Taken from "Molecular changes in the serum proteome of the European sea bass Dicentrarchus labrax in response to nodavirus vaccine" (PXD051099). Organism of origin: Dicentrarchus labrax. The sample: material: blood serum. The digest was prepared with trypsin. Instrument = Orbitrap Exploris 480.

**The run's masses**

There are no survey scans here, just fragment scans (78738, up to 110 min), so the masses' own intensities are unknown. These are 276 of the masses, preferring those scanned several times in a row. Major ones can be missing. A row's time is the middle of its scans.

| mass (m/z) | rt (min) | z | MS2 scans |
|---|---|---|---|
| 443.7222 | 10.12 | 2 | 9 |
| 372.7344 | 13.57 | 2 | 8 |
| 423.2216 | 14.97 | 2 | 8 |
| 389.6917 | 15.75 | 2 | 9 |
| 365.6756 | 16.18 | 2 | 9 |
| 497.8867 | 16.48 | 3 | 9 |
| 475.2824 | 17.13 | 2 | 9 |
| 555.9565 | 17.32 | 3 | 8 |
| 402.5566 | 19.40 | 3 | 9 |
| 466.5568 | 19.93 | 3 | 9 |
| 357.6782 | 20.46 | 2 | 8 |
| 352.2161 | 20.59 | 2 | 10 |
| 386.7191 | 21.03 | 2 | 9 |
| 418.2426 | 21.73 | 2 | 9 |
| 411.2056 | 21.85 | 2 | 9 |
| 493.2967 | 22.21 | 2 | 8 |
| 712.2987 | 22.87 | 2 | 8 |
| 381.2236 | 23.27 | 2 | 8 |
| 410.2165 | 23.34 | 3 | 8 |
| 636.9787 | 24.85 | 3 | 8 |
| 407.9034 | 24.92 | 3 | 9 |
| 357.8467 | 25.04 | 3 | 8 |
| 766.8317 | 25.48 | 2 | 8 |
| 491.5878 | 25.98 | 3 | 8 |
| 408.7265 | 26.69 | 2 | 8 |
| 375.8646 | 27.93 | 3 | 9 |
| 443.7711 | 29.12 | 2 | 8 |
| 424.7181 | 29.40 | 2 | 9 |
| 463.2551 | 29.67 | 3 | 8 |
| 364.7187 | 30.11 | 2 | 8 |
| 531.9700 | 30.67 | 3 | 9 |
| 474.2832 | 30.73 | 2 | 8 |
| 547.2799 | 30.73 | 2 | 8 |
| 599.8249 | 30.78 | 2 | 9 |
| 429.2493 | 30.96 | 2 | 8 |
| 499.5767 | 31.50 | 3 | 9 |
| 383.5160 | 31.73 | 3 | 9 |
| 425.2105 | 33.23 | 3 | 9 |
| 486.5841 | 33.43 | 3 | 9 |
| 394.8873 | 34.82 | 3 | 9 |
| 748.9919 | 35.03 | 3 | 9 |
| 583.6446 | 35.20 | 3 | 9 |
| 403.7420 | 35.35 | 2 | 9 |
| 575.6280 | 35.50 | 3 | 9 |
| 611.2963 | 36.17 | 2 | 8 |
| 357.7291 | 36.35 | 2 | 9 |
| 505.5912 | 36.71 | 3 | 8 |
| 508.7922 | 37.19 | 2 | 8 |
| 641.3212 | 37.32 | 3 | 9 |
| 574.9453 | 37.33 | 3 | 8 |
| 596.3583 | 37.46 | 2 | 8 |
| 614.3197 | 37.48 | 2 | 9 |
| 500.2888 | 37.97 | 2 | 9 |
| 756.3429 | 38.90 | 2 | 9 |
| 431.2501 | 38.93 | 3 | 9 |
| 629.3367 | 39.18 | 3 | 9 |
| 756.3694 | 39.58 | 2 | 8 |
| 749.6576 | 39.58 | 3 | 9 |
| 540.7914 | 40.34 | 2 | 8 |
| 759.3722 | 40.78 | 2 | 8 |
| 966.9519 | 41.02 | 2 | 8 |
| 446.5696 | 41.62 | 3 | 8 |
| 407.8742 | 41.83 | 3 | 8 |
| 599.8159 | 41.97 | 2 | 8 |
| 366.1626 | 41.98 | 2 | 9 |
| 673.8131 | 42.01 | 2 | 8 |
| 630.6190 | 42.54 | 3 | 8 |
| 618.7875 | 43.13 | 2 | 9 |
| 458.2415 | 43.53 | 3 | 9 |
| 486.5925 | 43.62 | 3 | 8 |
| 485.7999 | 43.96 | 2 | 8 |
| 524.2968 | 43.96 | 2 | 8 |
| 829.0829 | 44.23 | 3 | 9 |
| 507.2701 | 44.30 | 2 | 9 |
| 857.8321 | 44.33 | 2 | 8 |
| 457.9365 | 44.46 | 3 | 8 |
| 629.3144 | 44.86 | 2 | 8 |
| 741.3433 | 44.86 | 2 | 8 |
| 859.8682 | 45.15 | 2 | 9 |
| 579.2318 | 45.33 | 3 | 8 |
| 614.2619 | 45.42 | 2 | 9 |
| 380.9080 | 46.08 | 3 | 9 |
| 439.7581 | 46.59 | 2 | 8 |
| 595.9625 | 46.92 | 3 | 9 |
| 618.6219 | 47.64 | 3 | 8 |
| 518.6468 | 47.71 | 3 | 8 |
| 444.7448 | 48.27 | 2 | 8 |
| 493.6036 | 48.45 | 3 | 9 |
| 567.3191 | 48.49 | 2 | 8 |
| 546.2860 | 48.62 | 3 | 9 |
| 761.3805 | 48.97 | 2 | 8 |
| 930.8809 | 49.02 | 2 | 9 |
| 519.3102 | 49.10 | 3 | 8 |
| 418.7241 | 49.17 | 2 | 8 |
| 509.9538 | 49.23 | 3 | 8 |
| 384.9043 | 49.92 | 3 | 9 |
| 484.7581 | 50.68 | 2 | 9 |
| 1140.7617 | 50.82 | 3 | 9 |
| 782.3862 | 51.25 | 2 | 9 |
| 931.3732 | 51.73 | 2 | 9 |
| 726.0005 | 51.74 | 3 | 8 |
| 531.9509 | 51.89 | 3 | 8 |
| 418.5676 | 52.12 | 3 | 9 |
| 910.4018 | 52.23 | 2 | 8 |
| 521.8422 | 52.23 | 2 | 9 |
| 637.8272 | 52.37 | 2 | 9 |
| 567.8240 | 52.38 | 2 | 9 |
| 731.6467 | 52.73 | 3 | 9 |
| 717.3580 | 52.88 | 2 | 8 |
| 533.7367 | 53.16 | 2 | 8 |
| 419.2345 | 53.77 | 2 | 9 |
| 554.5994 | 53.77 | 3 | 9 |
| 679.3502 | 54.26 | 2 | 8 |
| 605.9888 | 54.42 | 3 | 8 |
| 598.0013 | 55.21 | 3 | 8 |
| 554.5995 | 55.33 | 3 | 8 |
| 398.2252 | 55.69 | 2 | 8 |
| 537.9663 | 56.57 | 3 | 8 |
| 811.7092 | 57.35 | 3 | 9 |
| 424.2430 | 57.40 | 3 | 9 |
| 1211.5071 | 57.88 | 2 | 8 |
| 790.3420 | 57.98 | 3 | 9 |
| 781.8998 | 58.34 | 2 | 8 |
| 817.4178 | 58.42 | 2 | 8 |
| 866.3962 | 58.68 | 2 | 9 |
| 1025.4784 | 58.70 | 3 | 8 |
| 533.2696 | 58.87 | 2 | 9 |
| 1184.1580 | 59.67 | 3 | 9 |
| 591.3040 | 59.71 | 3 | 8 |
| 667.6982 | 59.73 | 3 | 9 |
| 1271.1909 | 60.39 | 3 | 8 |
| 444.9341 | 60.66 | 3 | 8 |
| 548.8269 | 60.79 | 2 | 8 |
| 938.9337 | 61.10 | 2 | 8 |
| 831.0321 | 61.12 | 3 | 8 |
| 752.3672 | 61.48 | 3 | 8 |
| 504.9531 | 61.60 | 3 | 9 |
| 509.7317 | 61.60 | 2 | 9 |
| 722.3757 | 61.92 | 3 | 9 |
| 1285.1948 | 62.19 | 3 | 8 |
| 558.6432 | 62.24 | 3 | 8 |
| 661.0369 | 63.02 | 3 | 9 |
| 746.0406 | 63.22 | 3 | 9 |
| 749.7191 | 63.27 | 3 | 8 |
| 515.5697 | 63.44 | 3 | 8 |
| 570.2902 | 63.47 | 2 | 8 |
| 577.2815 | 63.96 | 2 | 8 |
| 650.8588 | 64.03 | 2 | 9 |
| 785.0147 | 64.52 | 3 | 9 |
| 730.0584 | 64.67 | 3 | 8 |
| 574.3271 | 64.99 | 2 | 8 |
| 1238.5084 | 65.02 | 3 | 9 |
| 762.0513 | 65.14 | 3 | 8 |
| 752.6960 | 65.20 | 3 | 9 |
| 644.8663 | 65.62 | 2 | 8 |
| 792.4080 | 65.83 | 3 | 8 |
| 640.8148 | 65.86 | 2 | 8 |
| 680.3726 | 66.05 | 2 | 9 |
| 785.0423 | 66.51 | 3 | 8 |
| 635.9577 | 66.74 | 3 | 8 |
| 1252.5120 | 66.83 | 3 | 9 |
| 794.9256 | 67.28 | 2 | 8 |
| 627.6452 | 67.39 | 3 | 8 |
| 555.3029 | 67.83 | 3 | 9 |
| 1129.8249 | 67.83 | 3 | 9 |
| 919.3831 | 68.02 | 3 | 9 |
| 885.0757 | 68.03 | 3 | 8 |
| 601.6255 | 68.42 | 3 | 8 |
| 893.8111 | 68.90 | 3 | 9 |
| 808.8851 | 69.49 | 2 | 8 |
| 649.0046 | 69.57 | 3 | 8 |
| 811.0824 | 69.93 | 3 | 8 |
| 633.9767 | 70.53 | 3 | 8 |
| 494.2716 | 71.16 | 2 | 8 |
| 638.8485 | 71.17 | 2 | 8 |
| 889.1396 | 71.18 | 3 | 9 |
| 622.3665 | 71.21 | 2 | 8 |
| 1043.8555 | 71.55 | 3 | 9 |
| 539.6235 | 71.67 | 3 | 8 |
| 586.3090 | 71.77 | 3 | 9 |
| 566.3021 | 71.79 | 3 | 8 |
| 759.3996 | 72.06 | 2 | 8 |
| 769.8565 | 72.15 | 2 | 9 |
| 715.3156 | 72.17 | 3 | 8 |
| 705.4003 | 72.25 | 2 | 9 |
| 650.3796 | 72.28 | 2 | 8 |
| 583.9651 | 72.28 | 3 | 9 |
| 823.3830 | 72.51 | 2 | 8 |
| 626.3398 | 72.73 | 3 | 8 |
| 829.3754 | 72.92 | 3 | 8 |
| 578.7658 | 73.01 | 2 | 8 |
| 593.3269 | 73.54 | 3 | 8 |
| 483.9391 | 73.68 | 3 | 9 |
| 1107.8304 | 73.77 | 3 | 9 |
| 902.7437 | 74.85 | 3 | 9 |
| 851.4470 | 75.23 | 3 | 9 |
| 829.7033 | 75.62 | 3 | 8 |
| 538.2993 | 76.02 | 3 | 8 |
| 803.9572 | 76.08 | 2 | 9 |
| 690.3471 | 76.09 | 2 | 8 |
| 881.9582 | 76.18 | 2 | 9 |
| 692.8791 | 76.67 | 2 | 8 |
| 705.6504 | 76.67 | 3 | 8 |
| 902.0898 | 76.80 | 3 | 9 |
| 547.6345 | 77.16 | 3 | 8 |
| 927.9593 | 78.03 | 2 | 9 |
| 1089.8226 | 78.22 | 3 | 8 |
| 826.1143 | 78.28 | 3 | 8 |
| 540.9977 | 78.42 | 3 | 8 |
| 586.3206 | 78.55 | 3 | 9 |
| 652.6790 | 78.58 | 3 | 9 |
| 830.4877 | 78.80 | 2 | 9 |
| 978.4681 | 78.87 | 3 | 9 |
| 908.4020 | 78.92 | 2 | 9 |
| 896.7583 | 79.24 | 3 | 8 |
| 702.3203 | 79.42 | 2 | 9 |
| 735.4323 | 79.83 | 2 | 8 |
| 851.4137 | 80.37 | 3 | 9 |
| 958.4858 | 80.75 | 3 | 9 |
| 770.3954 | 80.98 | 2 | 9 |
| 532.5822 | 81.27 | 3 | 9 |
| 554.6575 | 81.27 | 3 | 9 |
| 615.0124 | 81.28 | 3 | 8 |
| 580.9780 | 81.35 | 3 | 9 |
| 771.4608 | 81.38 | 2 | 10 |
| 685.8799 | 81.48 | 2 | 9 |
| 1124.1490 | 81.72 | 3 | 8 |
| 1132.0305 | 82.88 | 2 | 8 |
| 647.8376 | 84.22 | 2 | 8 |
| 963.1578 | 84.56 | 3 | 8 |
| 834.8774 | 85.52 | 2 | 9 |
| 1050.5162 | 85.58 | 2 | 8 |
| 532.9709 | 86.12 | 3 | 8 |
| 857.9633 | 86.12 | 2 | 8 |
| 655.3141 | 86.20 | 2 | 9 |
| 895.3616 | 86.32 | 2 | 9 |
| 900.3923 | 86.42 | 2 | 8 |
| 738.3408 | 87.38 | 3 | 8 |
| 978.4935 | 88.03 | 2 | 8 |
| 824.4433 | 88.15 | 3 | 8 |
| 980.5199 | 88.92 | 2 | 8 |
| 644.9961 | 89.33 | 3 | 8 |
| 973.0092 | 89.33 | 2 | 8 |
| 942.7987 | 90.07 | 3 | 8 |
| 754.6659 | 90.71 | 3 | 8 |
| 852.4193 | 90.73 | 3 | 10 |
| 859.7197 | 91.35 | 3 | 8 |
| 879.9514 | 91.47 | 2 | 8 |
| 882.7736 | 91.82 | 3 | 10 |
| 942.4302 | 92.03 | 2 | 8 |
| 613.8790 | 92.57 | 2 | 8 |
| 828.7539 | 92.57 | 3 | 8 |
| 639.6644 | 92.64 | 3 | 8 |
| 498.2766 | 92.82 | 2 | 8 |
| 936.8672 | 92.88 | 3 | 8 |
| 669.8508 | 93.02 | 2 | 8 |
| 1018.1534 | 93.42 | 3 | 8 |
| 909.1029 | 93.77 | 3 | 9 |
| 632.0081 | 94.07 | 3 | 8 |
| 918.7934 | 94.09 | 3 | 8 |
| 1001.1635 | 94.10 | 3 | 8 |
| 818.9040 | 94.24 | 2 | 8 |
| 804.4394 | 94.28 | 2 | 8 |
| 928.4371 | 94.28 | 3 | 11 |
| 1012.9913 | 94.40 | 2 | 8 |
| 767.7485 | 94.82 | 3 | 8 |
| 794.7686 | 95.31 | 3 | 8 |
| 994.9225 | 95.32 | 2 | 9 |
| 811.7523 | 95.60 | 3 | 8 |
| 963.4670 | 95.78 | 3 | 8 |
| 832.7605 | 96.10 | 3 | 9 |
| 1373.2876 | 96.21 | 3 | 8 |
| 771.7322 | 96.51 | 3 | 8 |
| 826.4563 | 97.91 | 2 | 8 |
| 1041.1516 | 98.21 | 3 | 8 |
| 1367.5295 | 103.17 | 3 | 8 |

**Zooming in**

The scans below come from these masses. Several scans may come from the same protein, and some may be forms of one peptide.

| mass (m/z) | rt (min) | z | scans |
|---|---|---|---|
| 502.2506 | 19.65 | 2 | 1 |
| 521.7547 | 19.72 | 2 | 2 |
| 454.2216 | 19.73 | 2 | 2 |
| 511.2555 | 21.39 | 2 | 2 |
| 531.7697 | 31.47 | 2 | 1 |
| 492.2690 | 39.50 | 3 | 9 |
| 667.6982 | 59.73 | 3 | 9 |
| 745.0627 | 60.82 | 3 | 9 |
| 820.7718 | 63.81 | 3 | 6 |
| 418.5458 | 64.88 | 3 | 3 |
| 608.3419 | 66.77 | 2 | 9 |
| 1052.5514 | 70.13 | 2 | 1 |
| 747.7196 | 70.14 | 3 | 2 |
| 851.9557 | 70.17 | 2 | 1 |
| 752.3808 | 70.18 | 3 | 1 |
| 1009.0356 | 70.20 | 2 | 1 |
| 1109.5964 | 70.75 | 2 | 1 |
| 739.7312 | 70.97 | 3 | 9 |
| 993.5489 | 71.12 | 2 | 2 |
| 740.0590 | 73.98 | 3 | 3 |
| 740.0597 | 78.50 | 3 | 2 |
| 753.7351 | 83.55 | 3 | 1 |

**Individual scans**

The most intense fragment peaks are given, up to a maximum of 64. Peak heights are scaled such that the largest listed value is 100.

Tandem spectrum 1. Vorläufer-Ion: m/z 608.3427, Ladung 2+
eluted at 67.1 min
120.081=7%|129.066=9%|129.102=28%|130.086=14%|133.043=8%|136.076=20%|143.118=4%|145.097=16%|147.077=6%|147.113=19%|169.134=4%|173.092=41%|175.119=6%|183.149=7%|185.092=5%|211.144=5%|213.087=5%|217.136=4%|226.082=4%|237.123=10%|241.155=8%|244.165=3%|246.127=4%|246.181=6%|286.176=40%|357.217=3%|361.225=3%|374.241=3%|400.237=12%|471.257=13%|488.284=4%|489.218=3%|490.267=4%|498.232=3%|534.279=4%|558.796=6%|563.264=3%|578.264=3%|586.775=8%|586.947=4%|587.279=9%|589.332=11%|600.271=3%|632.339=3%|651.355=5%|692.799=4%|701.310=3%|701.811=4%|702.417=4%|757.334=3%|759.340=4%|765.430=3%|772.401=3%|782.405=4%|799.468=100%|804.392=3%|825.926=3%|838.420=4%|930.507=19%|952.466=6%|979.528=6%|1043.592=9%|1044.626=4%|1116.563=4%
Candidate: TALMPIVESVR (99%)
Assigned peaks: 145.10 a2; 173.09 b2; 175.12 y1; 183.15 internal PI-CO; 211.14 internal PI; 286.18 b3; 400.24 y7 2+; 490.27 y4; 589.33 y5; 702.42 y6; 799.47 y7; 930.51 y8; 1043.59 y9

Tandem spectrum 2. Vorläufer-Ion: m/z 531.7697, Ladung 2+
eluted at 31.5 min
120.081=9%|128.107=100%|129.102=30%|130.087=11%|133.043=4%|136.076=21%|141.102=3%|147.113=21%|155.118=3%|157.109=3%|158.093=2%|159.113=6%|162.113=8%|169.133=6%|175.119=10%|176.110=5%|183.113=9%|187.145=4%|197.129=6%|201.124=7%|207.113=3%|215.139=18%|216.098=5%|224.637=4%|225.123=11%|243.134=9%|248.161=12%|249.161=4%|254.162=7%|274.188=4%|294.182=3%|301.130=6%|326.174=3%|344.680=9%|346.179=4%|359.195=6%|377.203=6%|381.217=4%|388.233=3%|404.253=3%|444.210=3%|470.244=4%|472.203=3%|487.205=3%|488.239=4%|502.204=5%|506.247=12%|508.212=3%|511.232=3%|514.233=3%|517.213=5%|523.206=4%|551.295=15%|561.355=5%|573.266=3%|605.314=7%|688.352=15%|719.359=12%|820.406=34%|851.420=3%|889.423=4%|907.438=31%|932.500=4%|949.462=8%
Candidate: [Acetyl]-ISTNVEETK (85%); else anything else (15%)
Assigned peaks: 128.11 a1; 129.10 y1-H2O; 130.09 y1-NH3; 147.11 y1; 215.14 a2; 216.10 internal TN; 225.12 b2-H2O; 243.13 b2; 248.16 y2; 326.17 b3-H2O; 359.20 y3-H2O; 377.20 y3; 444.21 internal TNVE; 472.20 internal NVEE; 488.24 y4-H2O; 506.25 y4; 605.31 y5; 719.36 y6; 820.41 y7; 889.42 y8-H2O; 907.44 y8

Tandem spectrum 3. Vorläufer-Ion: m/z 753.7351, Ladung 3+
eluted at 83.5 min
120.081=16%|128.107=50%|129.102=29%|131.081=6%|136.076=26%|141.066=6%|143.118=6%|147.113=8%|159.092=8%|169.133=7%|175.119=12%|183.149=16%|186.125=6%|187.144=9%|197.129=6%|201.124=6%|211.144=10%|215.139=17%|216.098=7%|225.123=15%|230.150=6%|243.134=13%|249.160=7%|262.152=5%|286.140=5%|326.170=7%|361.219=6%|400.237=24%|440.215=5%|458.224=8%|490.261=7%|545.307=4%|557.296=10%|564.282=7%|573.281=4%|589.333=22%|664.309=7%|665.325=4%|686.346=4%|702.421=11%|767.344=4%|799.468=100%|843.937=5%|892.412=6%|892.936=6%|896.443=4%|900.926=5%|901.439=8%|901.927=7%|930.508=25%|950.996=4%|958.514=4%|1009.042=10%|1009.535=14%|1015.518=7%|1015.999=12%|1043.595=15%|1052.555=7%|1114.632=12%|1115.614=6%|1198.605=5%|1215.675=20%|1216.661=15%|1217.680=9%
Compared with scan 1, this peptide measures about 1043.51 Da heavier. Recurring here: scan 1's y1, y4, y5, y6, y7, y7 2+, y8 and y9.
Candidate: [Acetyl]-ISTNVEETKTALMPIVESVR (90%)
Assigned peaks: 128.11 a1; 175.12 y1; 183.15 internal PI-CO; 211.14 internal PI; 215.14 a2; 216.10 internal TN; 225.12 b2-H2O; 230.15 internal TK; 243.13 b2; 326.17 b3-H2O; 361.22 y3; 400.24 y7 2+; 440.22 b4-H2O; 458.22 b4; 490.26 y4; 557.30 b5; 564.28 b10-H2O 2+; 573.28 b10 2+; 589.33 y5; 686.35 b6; 702.42 y6; 799.47 y7; 930.51 y8; 958.51 y17 2+; 1009.04 y18 2+; 1009.54 y18 2+ isotope; 1043.60 y9; 1052.56 y19 2+; 1114.63 y10; 1198.61 b11-H2O; 1215.68 y11

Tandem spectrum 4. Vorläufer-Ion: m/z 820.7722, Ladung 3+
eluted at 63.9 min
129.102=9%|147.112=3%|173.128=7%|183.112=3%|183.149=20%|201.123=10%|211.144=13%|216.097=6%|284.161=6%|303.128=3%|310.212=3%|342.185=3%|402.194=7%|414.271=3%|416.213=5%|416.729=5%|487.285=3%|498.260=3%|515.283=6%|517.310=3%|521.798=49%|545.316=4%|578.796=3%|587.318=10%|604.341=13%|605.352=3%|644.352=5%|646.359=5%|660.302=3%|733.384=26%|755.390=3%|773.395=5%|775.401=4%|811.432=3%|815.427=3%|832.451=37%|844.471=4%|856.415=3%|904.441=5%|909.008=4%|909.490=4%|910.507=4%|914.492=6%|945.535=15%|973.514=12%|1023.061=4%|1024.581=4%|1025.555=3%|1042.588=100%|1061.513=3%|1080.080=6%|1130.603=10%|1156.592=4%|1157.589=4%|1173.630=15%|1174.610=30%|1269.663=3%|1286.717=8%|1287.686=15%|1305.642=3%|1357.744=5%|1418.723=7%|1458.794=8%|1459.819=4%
Candidate: ISTNVEETKTALMPIVESVRDK (99%)
Assigned peaks: 129.10 y1-H2O; 147.11 y1; 173.13 a2; 183.11 b2-H2O; 183.15 internal PI-CO; 201.12 b2; 211.14 internal PI; 216.10 internal TN; 284.16 b3-H2O; 303.13 internal STN; 310.21 internal PIV; 342.19 internal LMP; 414.27 internal KTAL; 416.21 b4; 416.73 y7 2+; 487.29 a5; 498.26 b5-NH3; 515.28 b5; 517.31 y4; 521.80 y9 2+; 578.80 b11-H2O 2+; 587.32 y10 2+; 604.34 y5; 644.35 b12 2+; 733.38 y6; 815.43 y7-NH3; 832.45 y7; 844.47 y15 2+; 856.42 b8-H2O; 909.01 y16 2+; 945.54 y8; 973.51 y17 2+; 1023.06 y18 2+; 1024.58 y9-H2O; 1025.56 y9-NH3; 1042.59 y9; 1080.08 y19 2+; 1130.60 y20 2+; 1156.59 b11-H2O; 1157.59 b21 2+; 1173.63 y10; 1174.61 b11; 1269.66 b12-H2O; 1286.72 y11; 1287.69 b12; 1357.74 y12; 1418.72 b13; 1458.79 y13

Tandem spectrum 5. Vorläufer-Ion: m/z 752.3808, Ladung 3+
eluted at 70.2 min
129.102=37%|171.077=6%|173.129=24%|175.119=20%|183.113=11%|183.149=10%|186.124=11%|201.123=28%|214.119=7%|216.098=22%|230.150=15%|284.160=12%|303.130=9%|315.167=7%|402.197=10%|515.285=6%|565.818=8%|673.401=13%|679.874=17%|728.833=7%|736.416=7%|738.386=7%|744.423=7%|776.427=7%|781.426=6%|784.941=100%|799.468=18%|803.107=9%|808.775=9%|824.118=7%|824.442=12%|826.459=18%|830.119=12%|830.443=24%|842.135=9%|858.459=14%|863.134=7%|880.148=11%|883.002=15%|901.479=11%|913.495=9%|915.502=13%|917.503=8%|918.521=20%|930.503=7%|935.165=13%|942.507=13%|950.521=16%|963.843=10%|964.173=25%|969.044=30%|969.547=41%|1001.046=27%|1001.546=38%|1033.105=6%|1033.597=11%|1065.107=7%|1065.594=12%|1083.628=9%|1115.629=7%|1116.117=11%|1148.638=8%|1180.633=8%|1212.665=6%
Candidate: ISTNVEETKTALMPIVESVR with a calcium ion in place of two protons (+37.947 Da); the site is not settled (40%); else anything else (60%)
Assigned peaks: 173.13 a2; 175.12 y1; 183.11 b2-H2O; 201.12 b2; 284.16 b3-H2O; 515.29 b5; 728.83 b13 2+; 799.47 y7; 913.50 y8-NH3; 930.50 y8

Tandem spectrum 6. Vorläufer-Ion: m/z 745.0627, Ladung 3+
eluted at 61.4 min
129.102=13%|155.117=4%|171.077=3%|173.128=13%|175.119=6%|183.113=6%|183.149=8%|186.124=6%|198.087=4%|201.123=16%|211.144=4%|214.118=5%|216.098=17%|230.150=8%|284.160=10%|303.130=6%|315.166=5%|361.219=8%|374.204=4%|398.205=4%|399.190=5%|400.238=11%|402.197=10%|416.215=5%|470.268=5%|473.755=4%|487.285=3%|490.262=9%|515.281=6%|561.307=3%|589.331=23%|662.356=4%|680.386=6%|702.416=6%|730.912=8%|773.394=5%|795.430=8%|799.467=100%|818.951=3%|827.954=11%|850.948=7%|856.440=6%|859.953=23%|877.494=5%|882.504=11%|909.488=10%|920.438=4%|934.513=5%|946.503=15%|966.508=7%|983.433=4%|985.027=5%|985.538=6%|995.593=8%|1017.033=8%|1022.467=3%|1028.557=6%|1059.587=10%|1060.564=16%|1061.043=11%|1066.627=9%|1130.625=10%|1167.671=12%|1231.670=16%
Relative to scan 3, the neutral mass is about 26.02 Da lighter. The peaks in common include that scan's y1, y3, y4, y5, y6, y7 and y7 2+.
Candidate: ISTNVEETKTALM[Oxidation]PIVESVR (99%)
Assigned peaks: 173.13 a2; 175.12 y1; 183.11 b2-H2O; 183.15 internal PI-CO; 186.12 internal NV-CO; 198.09 internal TN-H2O; 201.12 b2; 211.14 internal PI; 214.12 internal NV; 216.10 internal TN; 230.15 internal TK; 284.16 b3-H2O; 303.13 internal STN; 315.17 internal TNV; 361.22 y3; 398.21 b4-H2O; 399.19 b4-NH3; 400.24 y7 2+; 402.20 internal STNV; 416.22 b4; 473.76 y8 2+; 487.29 a5; 490.26 y4; 515.28 b5; 589.33 y5; 680.39 y12 2+; 702.42 y6; 730.91 y13 2+; 795.43 y14 2+; 799.47 y7; 827.95 y15-CH4SO 2+; 850.95 y15-H2O 2+; 859.95 y15 2+; 877.49 y16-CH4SO 2+; 882.50 y8-CH4SO; 909.49 y16 2+; 934.51 y17-CH4SO 2+; 946.50 y8; 966.51 y17 2+; 985.03 y18-CH4SO 2+; 995.59 y9-CH4SO; 1017.03 y18 2+; 1059.59 y9; 1066.63 y10-CH4SO; 1130.63 y10; 1167.67 y11-CH4SO; 1231.67 y11

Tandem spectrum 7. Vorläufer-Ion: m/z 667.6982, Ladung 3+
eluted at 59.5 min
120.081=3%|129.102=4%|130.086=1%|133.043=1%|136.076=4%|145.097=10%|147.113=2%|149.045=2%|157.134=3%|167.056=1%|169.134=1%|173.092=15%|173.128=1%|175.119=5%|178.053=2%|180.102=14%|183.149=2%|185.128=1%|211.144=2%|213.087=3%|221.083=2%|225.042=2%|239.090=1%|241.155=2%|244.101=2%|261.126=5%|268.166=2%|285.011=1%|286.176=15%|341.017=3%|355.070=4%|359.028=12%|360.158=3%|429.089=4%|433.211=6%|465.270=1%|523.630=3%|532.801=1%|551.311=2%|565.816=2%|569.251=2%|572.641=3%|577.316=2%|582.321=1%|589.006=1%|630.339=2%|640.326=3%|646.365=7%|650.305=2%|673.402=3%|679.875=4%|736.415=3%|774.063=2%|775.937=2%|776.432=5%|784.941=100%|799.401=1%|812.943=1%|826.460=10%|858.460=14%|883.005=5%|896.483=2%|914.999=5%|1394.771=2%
Against scan 1, this peptide measures about 785.40 Da heavier. Recurring here: that scan's b2, b3 and y1.
Candidate: TALM[Oxidation]PIVESVRDKLQER (99%)
Assigned peaks: 145.10 a2; 157.13 internal AL-CO; 173.09 b2; 175.12 y1; 183.15 internal PI-CO; 185.13 internal AL; 211.14 internal PI; 261.13 internal LM[Oxidation]; 268.17 b3-H2O; 286.18 b3; 433.21 b4; 565.82 y9 2+; 572.64 y14 3+; 630.34 y10 2+; 646.37 precursor-CH4SO 3+; 673.40 y5; 679.88 y11 2+; 736.42 y12 2+; 775.94 y13-H2O 2+; 776.43 b14-H2O 2+; 784.94 y13 2+; 826.46 y14-CH4SO 2+; 858.46 y14 2+; 883.01 y15-CH4SO 2+; 915.00 y15 2+

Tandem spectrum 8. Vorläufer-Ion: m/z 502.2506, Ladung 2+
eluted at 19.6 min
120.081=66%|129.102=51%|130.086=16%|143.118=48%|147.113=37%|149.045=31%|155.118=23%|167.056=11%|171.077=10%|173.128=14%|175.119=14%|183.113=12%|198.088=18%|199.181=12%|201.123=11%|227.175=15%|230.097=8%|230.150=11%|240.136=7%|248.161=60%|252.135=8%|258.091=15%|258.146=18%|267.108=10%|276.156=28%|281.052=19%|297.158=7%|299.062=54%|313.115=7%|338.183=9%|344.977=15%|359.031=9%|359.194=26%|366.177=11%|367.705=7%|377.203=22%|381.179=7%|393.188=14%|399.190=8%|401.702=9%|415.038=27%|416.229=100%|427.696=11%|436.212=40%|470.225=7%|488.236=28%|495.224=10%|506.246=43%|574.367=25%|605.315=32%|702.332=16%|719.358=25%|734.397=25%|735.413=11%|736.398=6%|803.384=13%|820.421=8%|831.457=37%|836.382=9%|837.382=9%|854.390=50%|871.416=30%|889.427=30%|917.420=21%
Compared with scan 2, this peptide measures about 59.04 Da lighter. The peaks in common include scan 2's y1, y2, y3, y4 and y5.
Candidate: ISTN[Ammonia-loss]VEETK (70%); else anything else (30%)
Assigned peaks: 129.10 y1-H2O; 130.09 y1-NH3; 147.11 y1; 173.13 a2; 183.11 b2-H2O; 201.12 b2; 230.15 y2-H2O; 248.16 y2; 359.19 y3-H2O; 377.20 y3; 381.18 b4-H2O; 393.19 y7-H2O 2+; 399.19 b4; 488.24 y4-H2O; 506.25 y4; 605.32 y5; 702.33 y6; 803.38 y7

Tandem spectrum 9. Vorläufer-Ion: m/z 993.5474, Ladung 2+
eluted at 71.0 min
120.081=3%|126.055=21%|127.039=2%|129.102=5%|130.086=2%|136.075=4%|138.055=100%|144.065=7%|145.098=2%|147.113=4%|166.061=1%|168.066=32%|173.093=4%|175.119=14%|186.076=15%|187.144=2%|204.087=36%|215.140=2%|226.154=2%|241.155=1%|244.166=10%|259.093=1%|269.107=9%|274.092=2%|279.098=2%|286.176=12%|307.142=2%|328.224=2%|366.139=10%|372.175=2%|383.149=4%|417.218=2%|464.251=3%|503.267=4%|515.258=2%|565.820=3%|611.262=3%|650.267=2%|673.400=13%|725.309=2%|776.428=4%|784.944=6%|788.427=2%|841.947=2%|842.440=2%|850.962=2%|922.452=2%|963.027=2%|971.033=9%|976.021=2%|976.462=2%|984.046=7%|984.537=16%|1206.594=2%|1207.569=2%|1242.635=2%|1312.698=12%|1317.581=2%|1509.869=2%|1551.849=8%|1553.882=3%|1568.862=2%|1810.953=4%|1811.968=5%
Candidate: TALMPIVESVRDKLQER via the M+1 peak (99%)
Assigned peaks: 145.10 a2; 173.09 b2; 175.12 y1; 286.18 b3; 417.22 b4; 565.82 y9 2+; 673.40 y5; 776.43 y13-NH3 2+; 784.94 y13 2+; 788.43 y6; 841.95 y14-NH3 2+; 984.05 precursor-H2O 2+; 984.54 precursor-NH3 2+; 1242.64 y10-NH3; 1312.70 b12; 1551.85 y13-NH3; 1553.88 b14; 1568.86 y13

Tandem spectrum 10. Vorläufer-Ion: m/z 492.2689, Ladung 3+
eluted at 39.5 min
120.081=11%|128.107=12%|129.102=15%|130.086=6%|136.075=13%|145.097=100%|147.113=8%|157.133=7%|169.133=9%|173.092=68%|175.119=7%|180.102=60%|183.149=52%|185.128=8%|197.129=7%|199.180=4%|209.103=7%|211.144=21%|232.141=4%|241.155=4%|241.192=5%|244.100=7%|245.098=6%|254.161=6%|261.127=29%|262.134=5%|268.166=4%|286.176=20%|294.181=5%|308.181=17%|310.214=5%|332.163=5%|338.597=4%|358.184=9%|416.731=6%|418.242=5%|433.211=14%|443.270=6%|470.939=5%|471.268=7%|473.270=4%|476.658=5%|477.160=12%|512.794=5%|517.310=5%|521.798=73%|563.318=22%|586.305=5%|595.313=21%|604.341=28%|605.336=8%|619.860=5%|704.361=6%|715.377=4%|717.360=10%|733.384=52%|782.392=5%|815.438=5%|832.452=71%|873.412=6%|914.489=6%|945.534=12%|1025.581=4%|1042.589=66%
Compared with scan 7, this peptide measures about 526.29 Da lighter. The peaks in common include scan 7's b2, b3 and b4. Moved by the same mass, divided by the ion's charge: scan 7's y5 to 147.11 (y1 here), y11 2+ to 416.73 (y7 2+ here), y12 2+ to 473.27 (y8 2+ here), y13 2+ to 521.80 (y9 2+ here), y14 2+ to 595.31 (y10 2+ here).
Candidate: TALM[Oxidation]PIVESVRDK (99%)
Assigned peaks: 129.10 y1-H2O; 130.09 y1-NH3; 145.10 a2; 147.11 y1; 157.13 internal AL-CO; 173.09 b2; 183.15 internal PI-CO; 185.13 internal AL; 211.14 internal PI; 245.10 internal M[Oxidation]P; 261.13 internal LM[Oxidation]; 268.17 b3-H2O; 286.18 b3; 310.21 internal PIV; 332.16 internal ALM[Oxidation]; 416.73 y7 2+; 418.24 y3; 433.21 b4; 470.94 precursor-CH4SO 3+; 473.27 y8 2+; 512.79 y9-H2O 2+; 517.31 y4; 521.80 y9 2+; 563.32 y10-CH4SO 2+; 586.31 y10-H2O 2+; 595.31 y10 2+; 604.34 y5; 715.38 y6-H2O; 733.38 y6; 832.45 y7; 945.53 y8; 1042.59 y9

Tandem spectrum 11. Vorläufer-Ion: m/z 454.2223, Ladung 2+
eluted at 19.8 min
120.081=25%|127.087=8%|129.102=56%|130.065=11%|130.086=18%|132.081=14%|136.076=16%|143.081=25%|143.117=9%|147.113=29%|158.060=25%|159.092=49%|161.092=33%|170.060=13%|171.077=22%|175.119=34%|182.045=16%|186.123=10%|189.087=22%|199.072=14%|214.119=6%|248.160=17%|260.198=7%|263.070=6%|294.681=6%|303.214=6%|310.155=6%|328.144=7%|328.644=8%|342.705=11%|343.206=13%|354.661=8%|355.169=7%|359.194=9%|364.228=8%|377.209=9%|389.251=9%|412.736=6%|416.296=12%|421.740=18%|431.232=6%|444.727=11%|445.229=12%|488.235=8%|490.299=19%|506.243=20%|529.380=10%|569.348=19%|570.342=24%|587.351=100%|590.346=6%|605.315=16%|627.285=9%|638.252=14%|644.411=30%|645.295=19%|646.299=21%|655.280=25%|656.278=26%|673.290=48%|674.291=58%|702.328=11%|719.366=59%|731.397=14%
Against scan 2, the neutral mass is about 155.09 Da lighter. Recurring here: scan 2's y1, y2, y3, y4, y5 and y6.
Candidate: STNVEETK (99%)
Assigned peaks: 129.10 y1-H2O; 130.09 y1-NH3; 147.11 y1; 161.09 a2; 171.08 b2-H2O; 189.09 b2; 248.16 y2; 359.19 y3-H2O; 377.21 y3; 488.24 y4-H2O; 506.24 y4; 605.32 y5; 702.33 y6-NH3; 719.37 y6

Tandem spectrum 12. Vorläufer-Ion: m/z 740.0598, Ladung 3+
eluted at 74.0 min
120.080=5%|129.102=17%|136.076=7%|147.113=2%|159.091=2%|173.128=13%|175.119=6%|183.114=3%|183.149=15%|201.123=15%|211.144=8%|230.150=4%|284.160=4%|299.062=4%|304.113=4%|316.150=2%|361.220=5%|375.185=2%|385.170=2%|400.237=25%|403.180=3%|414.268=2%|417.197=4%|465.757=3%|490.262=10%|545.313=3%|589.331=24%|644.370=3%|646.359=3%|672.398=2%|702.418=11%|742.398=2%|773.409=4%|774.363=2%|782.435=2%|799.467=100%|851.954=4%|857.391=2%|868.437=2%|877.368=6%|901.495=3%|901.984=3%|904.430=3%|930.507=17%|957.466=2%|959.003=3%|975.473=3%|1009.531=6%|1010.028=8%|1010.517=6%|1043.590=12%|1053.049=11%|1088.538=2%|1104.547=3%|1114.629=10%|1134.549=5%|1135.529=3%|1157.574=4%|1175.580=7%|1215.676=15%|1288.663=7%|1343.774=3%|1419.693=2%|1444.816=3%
Relative to scan 6, the neutral mass is about 15.01 Da lighter. Recurring here: that scan's b2, y1, y3, y4, y5, y6, y7 and y7 2+. Shifted by that mass, divided by the ion's charge: that scan's y17 2+ to 959.00, y18 2+ to 1009.53.
Candidate: ISTN[Deamidated]VEETKTALMPIVESVR (99%)
Assigned peaks: 173.13 a2; 175.12 y1; 183.11 b2-H2O; 183.15 internal PI-CO; 201.12 b2; 211.14 internal PI; 230.15 internal TK; 284.16 b3-H2O; 304.11 internal STN[Deamidated]; 316.15 internal TN[Deamidated]V; 361.22 y3; 400.24 y7 2+; 403.18 internal STN[Deamidated]V; 414.27 internal KTAL; 417.20 b4; 465.76 y8 2+; 490.26 y4; 589.33 y5; 702.42 y6; 782.44 y7-NH3; 799.47 y7; 851.95 y15 2+; 857.39 b8-H2O; 901.50 y16 2+; 930.51 y8; 959.00 y17 2+; 1009.53 y18 2+; 1010.03 y18 2+ isotope; 1043.59 y9; 1053.05 y19 2+; 1104.55 b10; 1114.63 y10; 1157.57 b11-H2O; 1175.58 b11; 1215.68 y11; 1288.66 b12; 1343.77 y12; 1419.69 b13; 1444.82 y13

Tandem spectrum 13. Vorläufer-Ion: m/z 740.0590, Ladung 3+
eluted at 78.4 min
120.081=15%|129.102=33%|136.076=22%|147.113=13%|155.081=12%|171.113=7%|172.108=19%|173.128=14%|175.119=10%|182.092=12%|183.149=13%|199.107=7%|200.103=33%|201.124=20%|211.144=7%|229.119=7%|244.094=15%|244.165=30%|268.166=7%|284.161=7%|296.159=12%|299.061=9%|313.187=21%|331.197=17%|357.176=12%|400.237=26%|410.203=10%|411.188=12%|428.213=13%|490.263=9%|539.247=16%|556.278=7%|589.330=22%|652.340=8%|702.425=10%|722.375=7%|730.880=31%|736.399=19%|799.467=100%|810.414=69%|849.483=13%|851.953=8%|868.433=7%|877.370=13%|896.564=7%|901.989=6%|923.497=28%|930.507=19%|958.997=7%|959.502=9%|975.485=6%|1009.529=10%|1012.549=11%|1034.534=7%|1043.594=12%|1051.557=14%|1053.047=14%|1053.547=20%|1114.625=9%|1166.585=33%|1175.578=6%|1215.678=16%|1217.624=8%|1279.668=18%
Same precursor as scan 12, but 4 min later. Recurring here: scan 12's y8, y9, y10, y11, y15 2+, y17 2+, y18 2+ and y19 2+.
Candidate: ISTN[Deamidated]VEETKTALMPIVESVR (85%); else anything else (15%)
Assigned peaks: 172.11 y3-H2O 2+; 173.13 a2; 175.12 y1; 201.12 b2; 284.16 b3-H2O; 313.19 internal TKT-H2O; 331.20 internal TKT; 400.24 y7 2+; 490.26 y4; 589.33 y5; 799.47 y7; 851.95 y15 2+; 930.51 y8; 959.00 y17 2+; 959.50 y17 2+ isotope; 1009.53 y18 2+; 1043.59 y9; 1053.05 y19 2+; 1053.55 y19 2+ isotope; 1114.63 y10; 1175.58 b11; 1215.68 y11

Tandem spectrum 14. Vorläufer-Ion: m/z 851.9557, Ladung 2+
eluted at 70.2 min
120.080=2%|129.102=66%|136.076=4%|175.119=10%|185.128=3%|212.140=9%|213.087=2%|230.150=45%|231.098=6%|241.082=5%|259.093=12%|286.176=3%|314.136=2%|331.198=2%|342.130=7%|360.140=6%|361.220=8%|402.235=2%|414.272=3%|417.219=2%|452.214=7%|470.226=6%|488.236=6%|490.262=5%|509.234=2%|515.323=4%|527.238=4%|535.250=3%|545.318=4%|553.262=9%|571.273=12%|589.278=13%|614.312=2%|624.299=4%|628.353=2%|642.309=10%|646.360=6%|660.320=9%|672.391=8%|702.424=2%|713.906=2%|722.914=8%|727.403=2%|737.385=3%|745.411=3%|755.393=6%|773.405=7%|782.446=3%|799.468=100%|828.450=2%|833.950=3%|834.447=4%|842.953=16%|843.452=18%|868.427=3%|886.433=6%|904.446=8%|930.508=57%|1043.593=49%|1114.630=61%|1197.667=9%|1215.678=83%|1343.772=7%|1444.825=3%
Against scan 1, this peptide measures about 487.23 Da heavier. Recurring here: that scan's y1, y4, y7, y8 and y9. Shifted by that mass: that scan's b2 to 660.32 (b6 here), b3 to 773.41 (b7 here).
Candidate: EETKTALMPIVESVR (99%)
Assigned peaks: 175.12 y1; 185.13 internal AL; 212.14 internal TK-H2O; 230.15 internal TK; 231.10 a2; 241.08 b2-H2O; 259.09 b2; 286.18 internal TAL; 331.20 internal TKT; 342.13 b3-H2O; 360.14 b3; 361.22 y3; 402.24 internal TKTA; 414.27 internal KTAL; 417.22 internal TALM; 470.23 b4-H2O; 488.24 b4; 490.26 y4; 571.27 b5-H2O; 589.28 b5; 642.31 b6-H2O; 660.32 b6; 672.39 y12 2+; 713.91 y13-H2O 2+; 722.91 y13 2+; 745.41 a7; 755.39 b7-H2O; 773.41 b7; 782.45 y7-NH3; 799.47 y7; 842.95 precursor-H2O 2+; 843.45 precursor-H2O 2+ isotope; 886.43 b8-H2O; 904.45 b8; 930.51 y8; 1043.59 y9; 1114.63 y10; 1197.67 y11-H2O; 1215.68 y11; 1343.77 y12; 1444.83 y13

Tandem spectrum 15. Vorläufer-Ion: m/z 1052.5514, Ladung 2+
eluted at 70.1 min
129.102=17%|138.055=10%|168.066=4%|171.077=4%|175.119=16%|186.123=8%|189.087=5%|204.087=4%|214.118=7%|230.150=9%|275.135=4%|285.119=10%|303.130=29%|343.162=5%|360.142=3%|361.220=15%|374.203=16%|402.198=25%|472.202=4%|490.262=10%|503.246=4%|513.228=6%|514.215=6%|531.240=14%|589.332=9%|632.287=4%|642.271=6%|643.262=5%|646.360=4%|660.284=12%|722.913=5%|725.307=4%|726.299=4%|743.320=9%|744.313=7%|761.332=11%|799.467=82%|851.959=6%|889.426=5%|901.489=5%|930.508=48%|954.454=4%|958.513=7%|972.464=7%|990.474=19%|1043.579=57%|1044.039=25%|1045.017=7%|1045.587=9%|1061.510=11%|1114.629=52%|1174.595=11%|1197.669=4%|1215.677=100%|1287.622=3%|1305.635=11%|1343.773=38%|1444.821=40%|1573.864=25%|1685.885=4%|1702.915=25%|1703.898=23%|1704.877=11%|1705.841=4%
Compared with scan 14, this peptide measures about 401.19 Da heavier. Shared peaks include that scan's y4, y7, y8, y10, y11, y12, y13 and y13 2+. Shifted by that mass: scan 14's b2 to 660.28 (b6 here), b3 to 761.33 (b7 here), b4 to 889.43 (b8 here), b5 to 990.47 (b9 here), b6 to 1061.51 (b10 here).
Candidate: STNVEETKTALMPIVESVR (99%)
Assigned peaks: 171.08 b2-H2O; 175.12 y1; 186.12 internal NV-CO; 189.09 b2; 214.12 internal NV; 230.15 internal TK; 275.14 a3; 285.12 b3-H2O; 303.13 b3; 343.16 internal NVE; 360.14 internal EET; 361.22 y3; 374.20 a4; 402.20 b4; 472.20 internal NVEE; 490.26 y4; 503.25 a5; 513.23 b5-H2O; 514.22 b5-NH3; 531.24 b5; 589.33 y5; 632.29 a6; 642.27 b6-H2O; 643.26 b6-NH3; 660.28 b6; 722.91 y13 2+; 743.32 b7-H2O; 761.33 b7; 799.47 y7; 851.96 y15 2+; 889.43 b8; 901.49 y16 2+; 930.51 y8; 958.51 y17 2+; 972.46 b9-H2O; 990.47 b9; 1044.04 precursor-NH3 2+; 1061.51 b10; 1114.63 y10; 1174.60 b11; 1197.67 y11-H2O; 1215.68 y11; 1287.62 b12-H2O; 1305.64 b12; 1343.77 y12; 1444.82 y13; 1573.86 y14; 1685.89 y15-NH3; 1702.92 y15

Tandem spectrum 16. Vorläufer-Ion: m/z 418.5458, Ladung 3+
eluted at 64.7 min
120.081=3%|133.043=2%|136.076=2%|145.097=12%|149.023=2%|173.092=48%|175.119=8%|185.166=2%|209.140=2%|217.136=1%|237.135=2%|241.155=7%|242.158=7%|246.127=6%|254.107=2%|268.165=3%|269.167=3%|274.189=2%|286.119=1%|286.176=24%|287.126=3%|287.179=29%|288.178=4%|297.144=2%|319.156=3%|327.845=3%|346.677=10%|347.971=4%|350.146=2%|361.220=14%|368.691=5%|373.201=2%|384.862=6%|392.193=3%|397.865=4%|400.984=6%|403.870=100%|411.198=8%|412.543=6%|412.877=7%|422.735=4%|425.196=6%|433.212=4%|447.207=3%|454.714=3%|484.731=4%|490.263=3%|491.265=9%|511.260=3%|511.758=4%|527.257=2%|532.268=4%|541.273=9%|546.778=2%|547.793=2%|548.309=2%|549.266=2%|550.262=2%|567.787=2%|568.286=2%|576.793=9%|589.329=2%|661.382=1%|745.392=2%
Candidate: no reliable match

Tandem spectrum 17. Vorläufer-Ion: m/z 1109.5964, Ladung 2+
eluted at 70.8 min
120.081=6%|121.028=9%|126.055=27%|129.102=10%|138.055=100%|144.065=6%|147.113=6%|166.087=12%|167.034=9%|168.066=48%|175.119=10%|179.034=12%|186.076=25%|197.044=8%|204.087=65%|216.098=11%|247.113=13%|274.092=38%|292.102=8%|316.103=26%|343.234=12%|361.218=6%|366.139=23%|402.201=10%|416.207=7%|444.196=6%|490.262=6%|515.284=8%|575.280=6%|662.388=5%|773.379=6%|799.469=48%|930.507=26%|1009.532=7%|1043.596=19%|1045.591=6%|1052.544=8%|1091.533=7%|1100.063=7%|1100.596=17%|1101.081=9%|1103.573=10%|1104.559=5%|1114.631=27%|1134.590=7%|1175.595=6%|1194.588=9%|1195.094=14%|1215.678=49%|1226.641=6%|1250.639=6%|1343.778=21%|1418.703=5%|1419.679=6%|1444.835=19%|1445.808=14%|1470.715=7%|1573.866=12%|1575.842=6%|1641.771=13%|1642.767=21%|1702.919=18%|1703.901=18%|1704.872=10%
Candidate: ISTNVEETKTALMPIVESVR via the M+1 peak (99%)
Assigned peaks: 175.12 y1; 361.22 y3; 402.20 internal STNV; 416.21 b4; 490.26 y4; 515.28 b5; 773.38 b7; 799.47 y7; 930.51 y8; 1043.60 y9; 1052.54 y19 2+; 1100.60 precursor-NH3 2+; 1103.57 b10; 1114.63 y10; 1215.68 y11; 1343.78 y12; 1418.70 b13; 1444.84 y13; 1573.87 y14; 1702.92 y15

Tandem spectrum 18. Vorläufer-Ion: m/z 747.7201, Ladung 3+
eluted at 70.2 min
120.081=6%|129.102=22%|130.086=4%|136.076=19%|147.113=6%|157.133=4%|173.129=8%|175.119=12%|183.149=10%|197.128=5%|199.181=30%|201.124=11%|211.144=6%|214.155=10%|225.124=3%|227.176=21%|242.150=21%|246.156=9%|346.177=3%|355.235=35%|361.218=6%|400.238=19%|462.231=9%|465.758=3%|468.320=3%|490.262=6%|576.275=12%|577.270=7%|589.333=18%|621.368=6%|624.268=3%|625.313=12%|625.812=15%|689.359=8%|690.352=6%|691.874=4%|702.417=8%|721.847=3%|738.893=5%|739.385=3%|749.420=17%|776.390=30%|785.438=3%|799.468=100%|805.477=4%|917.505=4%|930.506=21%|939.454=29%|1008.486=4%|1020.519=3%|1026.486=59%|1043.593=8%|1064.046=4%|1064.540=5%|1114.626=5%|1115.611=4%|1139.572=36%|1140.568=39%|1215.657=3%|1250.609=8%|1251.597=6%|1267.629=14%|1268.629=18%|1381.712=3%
Against scan 6, the neutral mass is about 7.97 Da heavier. Shared peaks include scan 6's b2, y1, y3, y4, y5, y6, y7 and y7 2+.
Candidate: ISTNVEETKTALMPIVESVR with an aluminium ion in place of three protons (+23.958 Da); the site is not settled (90%)
Assigned peaks: 173.13 a2; 175.12 y1; 201.12 b2; 361.22 y3; 400.24 y7 2+; 465.76 y8 2+; 490.26 y4; 589.33 y5; 702.42 y6; 721.85 b13 2+; 799.47 y7; 930.51 y8; 1026.49 b9; 1043.59 y9; 1064.54 y19 2+; 1114.63 y10

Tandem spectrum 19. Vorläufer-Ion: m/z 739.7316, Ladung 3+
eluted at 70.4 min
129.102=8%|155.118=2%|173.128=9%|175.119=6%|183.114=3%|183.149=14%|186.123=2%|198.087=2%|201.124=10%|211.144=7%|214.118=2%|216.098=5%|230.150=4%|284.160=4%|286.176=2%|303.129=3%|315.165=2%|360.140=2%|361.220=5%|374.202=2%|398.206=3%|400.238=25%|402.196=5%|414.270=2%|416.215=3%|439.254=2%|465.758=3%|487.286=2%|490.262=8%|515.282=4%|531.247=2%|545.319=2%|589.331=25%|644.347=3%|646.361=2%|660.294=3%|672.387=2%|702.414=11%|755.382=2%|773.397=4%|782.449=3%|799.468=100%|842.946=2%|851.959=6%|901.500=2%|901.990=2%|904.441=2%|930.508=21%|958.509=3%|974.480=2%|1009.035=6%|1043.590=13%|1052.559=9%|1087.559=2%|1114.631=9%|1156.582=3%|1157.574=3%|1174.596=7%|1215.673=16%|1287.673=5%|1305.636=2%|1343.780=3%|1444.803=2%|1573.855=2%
Against scan 13, the neutral mass is about 0.98 Da lighter. The peaks in common include scan 13's y5, y7, y7 2+, y8, y9, y10, y11 and y15 2+. Shifted by that mass, divided by the ion's charge: scan 13's b11 to 1174.60, y17 2+ to 958.51, y18 2+ to 1009.04, y19 2+ to 1052.56.
Candidate: ISTNVEETKTALMPIVESVR (99%)
Assigned peaks: 173.13 a2; 175.12 y1; 183.11 b2-H2O; 183.15 internal PI-CO; 186.12 internal NV-CO; 198.09 internal TN-H2O; 201.12 b2; 211.14 internal PI; 214.12 internal NV; 216.10 internal TN; 230.15 internal TK; 284.16 b3-H2O; 286.18 internal TAL; 303.13 internal STN; 315.17 internal TNV; 360.14 internal EET; 361.22 y3; 398.21 b4-H2O; 400.24 y7 2+; 402.20 internal STNV; 414.27 internal KTAL; 416.22 b4; 439.25 internal PIVE; 465.76 y8 2+; 487.29 a5; 490.26 y4; 515.28 b5; 589.33 y5; 644.35 b12 2+; 672.39 y12 2+; 702.41 y6; 782.45 y7-NH3; 799.47 y7; 842.95 y15-H2O 2+; 851.96 y15 2+; 901.50 y16 2+; 930.51 y8; 958.51 y17 2+; 1009.04 y18 2+; 1043.59 y9; 1052.56 y19 2+; 1114.63 y10; 1156.58 b11-H2O; 1157.57 b11-NH3; 1174.60 b11; 1215.67 y11; 1287.67 b12; 1343.78 y12; 1444.80 y13; 1573.86 y14

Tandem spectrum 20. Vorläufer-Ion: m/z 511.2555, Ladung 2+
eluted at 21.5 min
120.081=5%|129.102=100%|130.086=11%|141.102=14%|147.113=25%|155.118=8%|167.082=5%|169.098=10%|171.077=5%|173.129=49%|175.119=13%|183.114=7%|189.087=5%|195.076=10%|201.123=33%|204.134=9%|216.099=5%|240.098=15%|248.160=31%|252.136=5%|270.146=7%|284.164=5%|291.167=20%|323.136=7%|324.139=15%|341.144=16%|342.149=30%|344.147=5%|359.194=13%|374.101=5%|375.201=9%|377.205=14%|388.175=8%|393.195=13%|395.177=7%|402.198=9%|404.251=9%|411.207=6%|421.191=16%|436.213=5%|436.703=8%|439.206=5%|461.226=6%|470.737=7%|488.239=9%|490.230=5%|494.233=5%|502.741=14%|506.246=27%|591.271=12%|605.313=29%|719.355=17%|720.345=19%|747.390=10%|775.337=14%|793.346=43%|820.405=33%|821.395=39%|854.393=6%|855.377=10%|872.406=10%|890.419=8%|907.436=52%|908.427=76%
Against scan 12, the neutral mass is about 1196.66 Da lighter. The peaks in common include that scan's b2. Shifted by that mass: scan 12's y12 to 147.11 (y1 here), y13 to 248.16 (y2 here).
Candidate: ISTN[Deamidated]VEETK (98%)
Assigned peaks: 129.10 y1-H2O; 130.09 y1-NH3; 147.11 y1; 173.13 a2; 183.11 b2-H2O; 201.12 b2; 248.16 y2; 284.16 b3-H2O; 344.15 internal N[Deamidated]VE; 359.19 y3-H2O; 377.21 y3; 402.20 y7-H2O 2+; 488.24 y4-H2O; 502.74 precursor-NH3 2+; 506.25 y4; 605.31 y5; 720.35 y6; 821.40 y7; 890.42 y8-H2O; 908.43 y8

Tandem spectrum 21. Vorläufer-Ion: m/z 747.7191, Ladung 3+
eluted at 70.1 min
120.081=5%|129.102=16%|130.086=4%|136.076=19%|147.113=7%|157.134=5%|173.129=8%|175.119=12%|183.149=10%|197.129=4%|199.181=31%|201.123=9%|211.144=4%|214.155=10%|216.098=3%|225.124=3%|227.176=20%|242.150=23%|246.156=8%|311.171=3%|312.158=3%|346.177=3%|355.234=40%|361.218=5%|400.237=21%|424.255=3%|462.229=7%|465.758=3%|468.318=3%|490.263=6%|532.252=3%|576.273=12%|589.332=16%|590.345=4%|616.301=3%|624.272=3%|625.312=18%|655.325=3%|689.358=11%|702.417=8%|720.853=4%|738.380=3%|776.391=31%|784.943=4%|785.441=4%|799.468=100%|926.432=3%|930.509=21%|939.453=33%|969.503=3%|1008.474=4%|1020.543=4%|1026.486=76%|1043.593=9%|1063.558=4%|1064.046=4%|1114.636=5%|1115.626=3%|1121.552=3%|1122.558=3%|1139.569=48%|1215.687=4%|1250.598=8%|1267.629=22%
The same precursor as scan 18 and at about the same time. The peaks in common include scan 18's y5, y6, y7, y7 2+, y8, y8 2+, y9 and y10.
Candidate: ISTNVEETKTALMPIVESVR + an aluminium ion in place of three protons (+23.958 Da) (site open) (90%)
Assigned peaks: 173.13 a2; 175.12 y1; 201.12 b2; 361.22 y3; 400.24 y7 2+; 465.76 y8 2+; 490.26 y4; 589.33 y5; 702.42 y6; 799.47 y7; 930.51 y8; 1043.59 y9; 1114.64 y10; 1215.69 y11

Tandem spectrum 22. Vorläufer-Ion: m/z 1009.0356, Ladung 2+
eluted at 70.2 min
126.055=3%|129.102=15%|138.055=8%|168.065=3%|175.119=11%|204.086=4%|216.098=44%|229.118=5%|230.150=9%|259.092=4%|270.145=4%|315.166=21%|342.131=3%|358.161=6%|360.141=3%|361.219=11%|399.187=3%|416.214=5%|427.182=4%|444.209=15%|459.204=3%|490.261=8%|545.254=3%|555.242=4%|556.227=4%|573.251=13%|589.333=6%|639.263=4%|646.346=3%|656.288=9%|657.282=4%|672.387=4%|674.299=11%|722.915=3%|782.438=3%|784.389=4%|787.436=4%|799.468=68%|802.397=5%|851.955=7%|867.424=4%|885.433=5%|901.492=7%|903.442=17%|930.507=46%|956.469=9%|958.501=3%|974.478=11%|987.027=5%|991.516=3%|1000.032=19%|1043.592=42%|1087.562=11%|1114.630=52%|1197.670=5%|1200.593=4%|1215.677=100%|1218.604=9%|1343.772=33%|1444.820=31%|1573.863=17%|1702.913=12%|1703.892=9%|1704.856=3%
Against scan 15, the neutral mass is about 87.03 Da lighter. Recurring here: scan 15's y11, y12, y13, y13 2+, y14, y15, y15 2+ and y16 2+. Shifted by that mass: scan 15's b3 to 216.10 (b2 here), b4 to 315.17 (b3 here), b5 to 444.21 (b4 here), b6 to 573.25 (b5 here), b7 to 674.30 (b6 here).
Candidate: TNVEETKTALMPIVESVR (99%)
Assigned peaks: 175.12 y1; 216.10 b2; 229.12 internal VE; 230.15 internal TK; 259.09 internal EE; 315.17 b3; 342.13 internal EET-H2O; 358.16 internal VEE; 360.14 internal EET; 361.22 y3; 416.21 a4; 427.18 b4-NH3; 444.21 b4; 490.26 y4; 545.25 a5; 555.24 b5-H2O; 556.23 b5-NH3; 573.25 b5; 589.33 y5; 656.29 b6-H2O; 672.39 y12 2+; 674.30 b6; 722.92 y13 2+; 782.44 y7-NH3; 784.39 b7-H2O; 787.44 y14 2+; 799.47 y7; 802.40 b7; 851.96 y15 2+; 885.43 b8-H2O; 901.49 y16 2+; 903.44 b8; 930.51 y8; 956.47 b9-H2O; 974.48 b9; 1000.03 precursor-H2O 2+; 1043.59 y9; 1087.56 b10; 1114.63 y10; 1197.67 y11-H2O; 1200.59 b11-H2O; 1215.68 y11; 1218.60 b11; 1343.77 y12; 1444.82 y13; 1573.86 y14; 1702.91 y15

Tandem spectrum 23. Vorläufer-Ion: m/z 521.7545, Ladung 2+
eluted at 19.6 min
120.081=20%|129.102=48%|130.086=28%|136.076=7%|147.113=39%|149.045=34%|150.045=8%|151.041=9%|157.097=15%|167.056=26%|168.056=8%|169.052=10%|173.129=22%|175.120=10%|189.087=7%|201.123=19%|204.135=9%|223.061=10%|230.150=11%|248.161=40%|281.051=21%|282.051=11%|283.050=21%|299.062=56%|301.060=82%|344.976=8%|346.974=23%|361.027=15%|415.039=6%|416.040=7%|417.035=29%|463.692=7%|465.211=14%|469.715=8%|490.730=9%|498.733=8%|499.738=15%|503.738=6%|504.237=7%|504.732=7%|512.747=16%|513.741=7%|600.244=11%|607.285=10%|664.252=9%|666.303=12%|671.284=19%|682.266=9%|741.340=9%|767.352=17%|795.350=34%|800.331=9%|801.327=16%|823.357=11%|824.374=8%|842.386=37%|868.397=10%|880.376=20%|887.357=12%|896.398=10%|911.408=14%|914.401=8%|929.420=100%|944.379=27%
Compared with scan 20, the neutral mass is about 21.00 Da heavier. Shared peaks include scan 20's b2, y1 and y2. Moved by the same mass: that scan's y6 to 741.34, y7 to 842.39, y8 to 929.42.
Candidate: ISTNVEETK plus a sodium ion in place of a proton (+21.982 Da), site not determined (90%)
Assigned peaks: 129.10 y1-H2O; 130.09 y1-NH3; 147.11 y1; 173.13 a2; 201.12 b2; 230.15 y2-H2O; 248.16 y2; 465.21 y8 2+; 512.75 precursor-H2O 2+; 741.34 y6; 767.35 a7; 795.35 b7; 824.37 y7-H2O; 842.39 y7; 868.40 a8; 896.40 b8; 911.41 y8-H2O; 929.42 y8

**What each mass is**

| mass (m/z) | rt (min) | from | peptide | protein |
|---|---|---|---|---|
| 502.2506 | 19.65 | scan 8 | ISTN[Ammonia-loss]VEETK (uncertain) | Apolipoprotein A-I (A0A8P4GDQ8), if the peptide is right |
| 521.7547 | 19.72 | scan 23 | ISTNVEETK plus a sodium ion in place of a proton (+21.982 Da), site not determined | Apolipoprotein A-I (A0A8P4GDQ8) |
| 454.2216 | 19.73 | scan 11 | STNVEETK | Apolipoprotein A-I (A0A8P4GDQ8) |
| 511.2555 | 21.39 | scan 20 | ISTN[Deamidated]VEETK | Apolipoprotein A-I (A0A8P4GDQ8) |
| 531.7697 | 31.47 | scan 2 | [Acetyl]-ISTNVEETK | Apolipoprotein A-I (A0A8P4GDQ8) |
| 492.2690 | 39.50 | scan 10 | TALM[Oxidation]PIVESVRDK | Apolipoprotein A-I (A0A8P4GDQ8) |
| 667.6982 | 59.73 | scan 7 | TALM[Oxidation]PIVESVRDKLQER | Apolipoprotein A-I (A0A8P4GDQ8) |
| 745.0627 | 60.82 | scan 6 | ISTNVEETKTALM[Oxidation]PIVESVR | Apolipoprotein A-I (A0A8P4GDQ8) |
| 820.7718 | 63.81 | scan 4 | ISTNVEETKTALMPIVESVRDK | Apolipoprotein A-I (A0A8P4GDQ8) |
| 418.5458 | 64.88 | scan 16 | unknown | - |
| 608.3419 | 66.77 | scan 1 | TALMPIVESVR | Apolipoprotein A-I (A0A8P4GDQ8) |
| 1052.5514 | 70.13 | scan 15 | STNVEETKTALMPIVESVR | Apolipoprotein A-I (A0A8P4GDQ8) |
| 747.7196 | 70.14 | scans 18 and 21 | ISTNVEETKTALMPIVESVR, carrying an aluminium ion in place of three protons (+23.958 Da) at an undetermined site | Apolipoprotein A-I (A0A8P4GDQ8) |
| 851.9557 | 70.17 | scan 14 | EETKTALMPIVESVR | Apolipoprotein A-I (A0A8P4GDQ8) |
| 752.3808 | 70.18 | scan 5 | ISTNVEETKTALMPIVESVR and a calcium ion in place of two protons (+37.947 Da), position not fixed by the fragments (only a guess) | Apolipoprotein A-I (A0A8P4GDQ8), if the peptide is right |
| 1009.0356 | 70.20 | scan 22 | TNVEETKTALMPIVESVR | Apolipoprotein A-I (A0A8P4GDQ8) |
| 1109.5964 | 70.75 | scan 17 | ISTNVEETKTALMPIVESVR via the M+1 peak | Apolipoprotein A-I (A0A8P4GDQ8) |
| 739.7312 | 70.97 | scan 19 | ISTNVEETKTALMPIVESVR | Apolipoprotein A-I (A0A8P4GDQ8) |
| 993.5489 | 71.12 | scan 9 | TALMPIVESVRDKLQER via the M+1 peak | Apolipoprotein A-I (A0A8P4GDQ8) |
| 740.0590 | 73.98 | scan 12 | ISTN[Deamidated]VEETKTALMPIVESVR | Apolipoprotein A-I (A0A8P4GDQ8) |
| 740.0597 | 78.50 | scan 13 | ISTN[Deamidated]VEETKTALMPIVESVR | Apolipoprotein A-I (A0A8P4GDQ8) |
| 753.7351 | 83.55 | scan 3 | [Acetyl]-ISTNVEETKTALMPIVESVR | Apolipoprotein A-I (A0A8P4GDQ8) |

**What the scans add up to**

- Scans 1, 2, 3, 4, 6, 7, 9, 10, 11, 12, 13, 14, 15, 17, 18, 19, 20, 21, 22 and 23: 10 peptides of Apolipoprotein A-I (LOC127362115, A0A8P4GDQ8). These scans cover residues 172-197 of its 263 residues. Scans 5 and 8 may belong here too.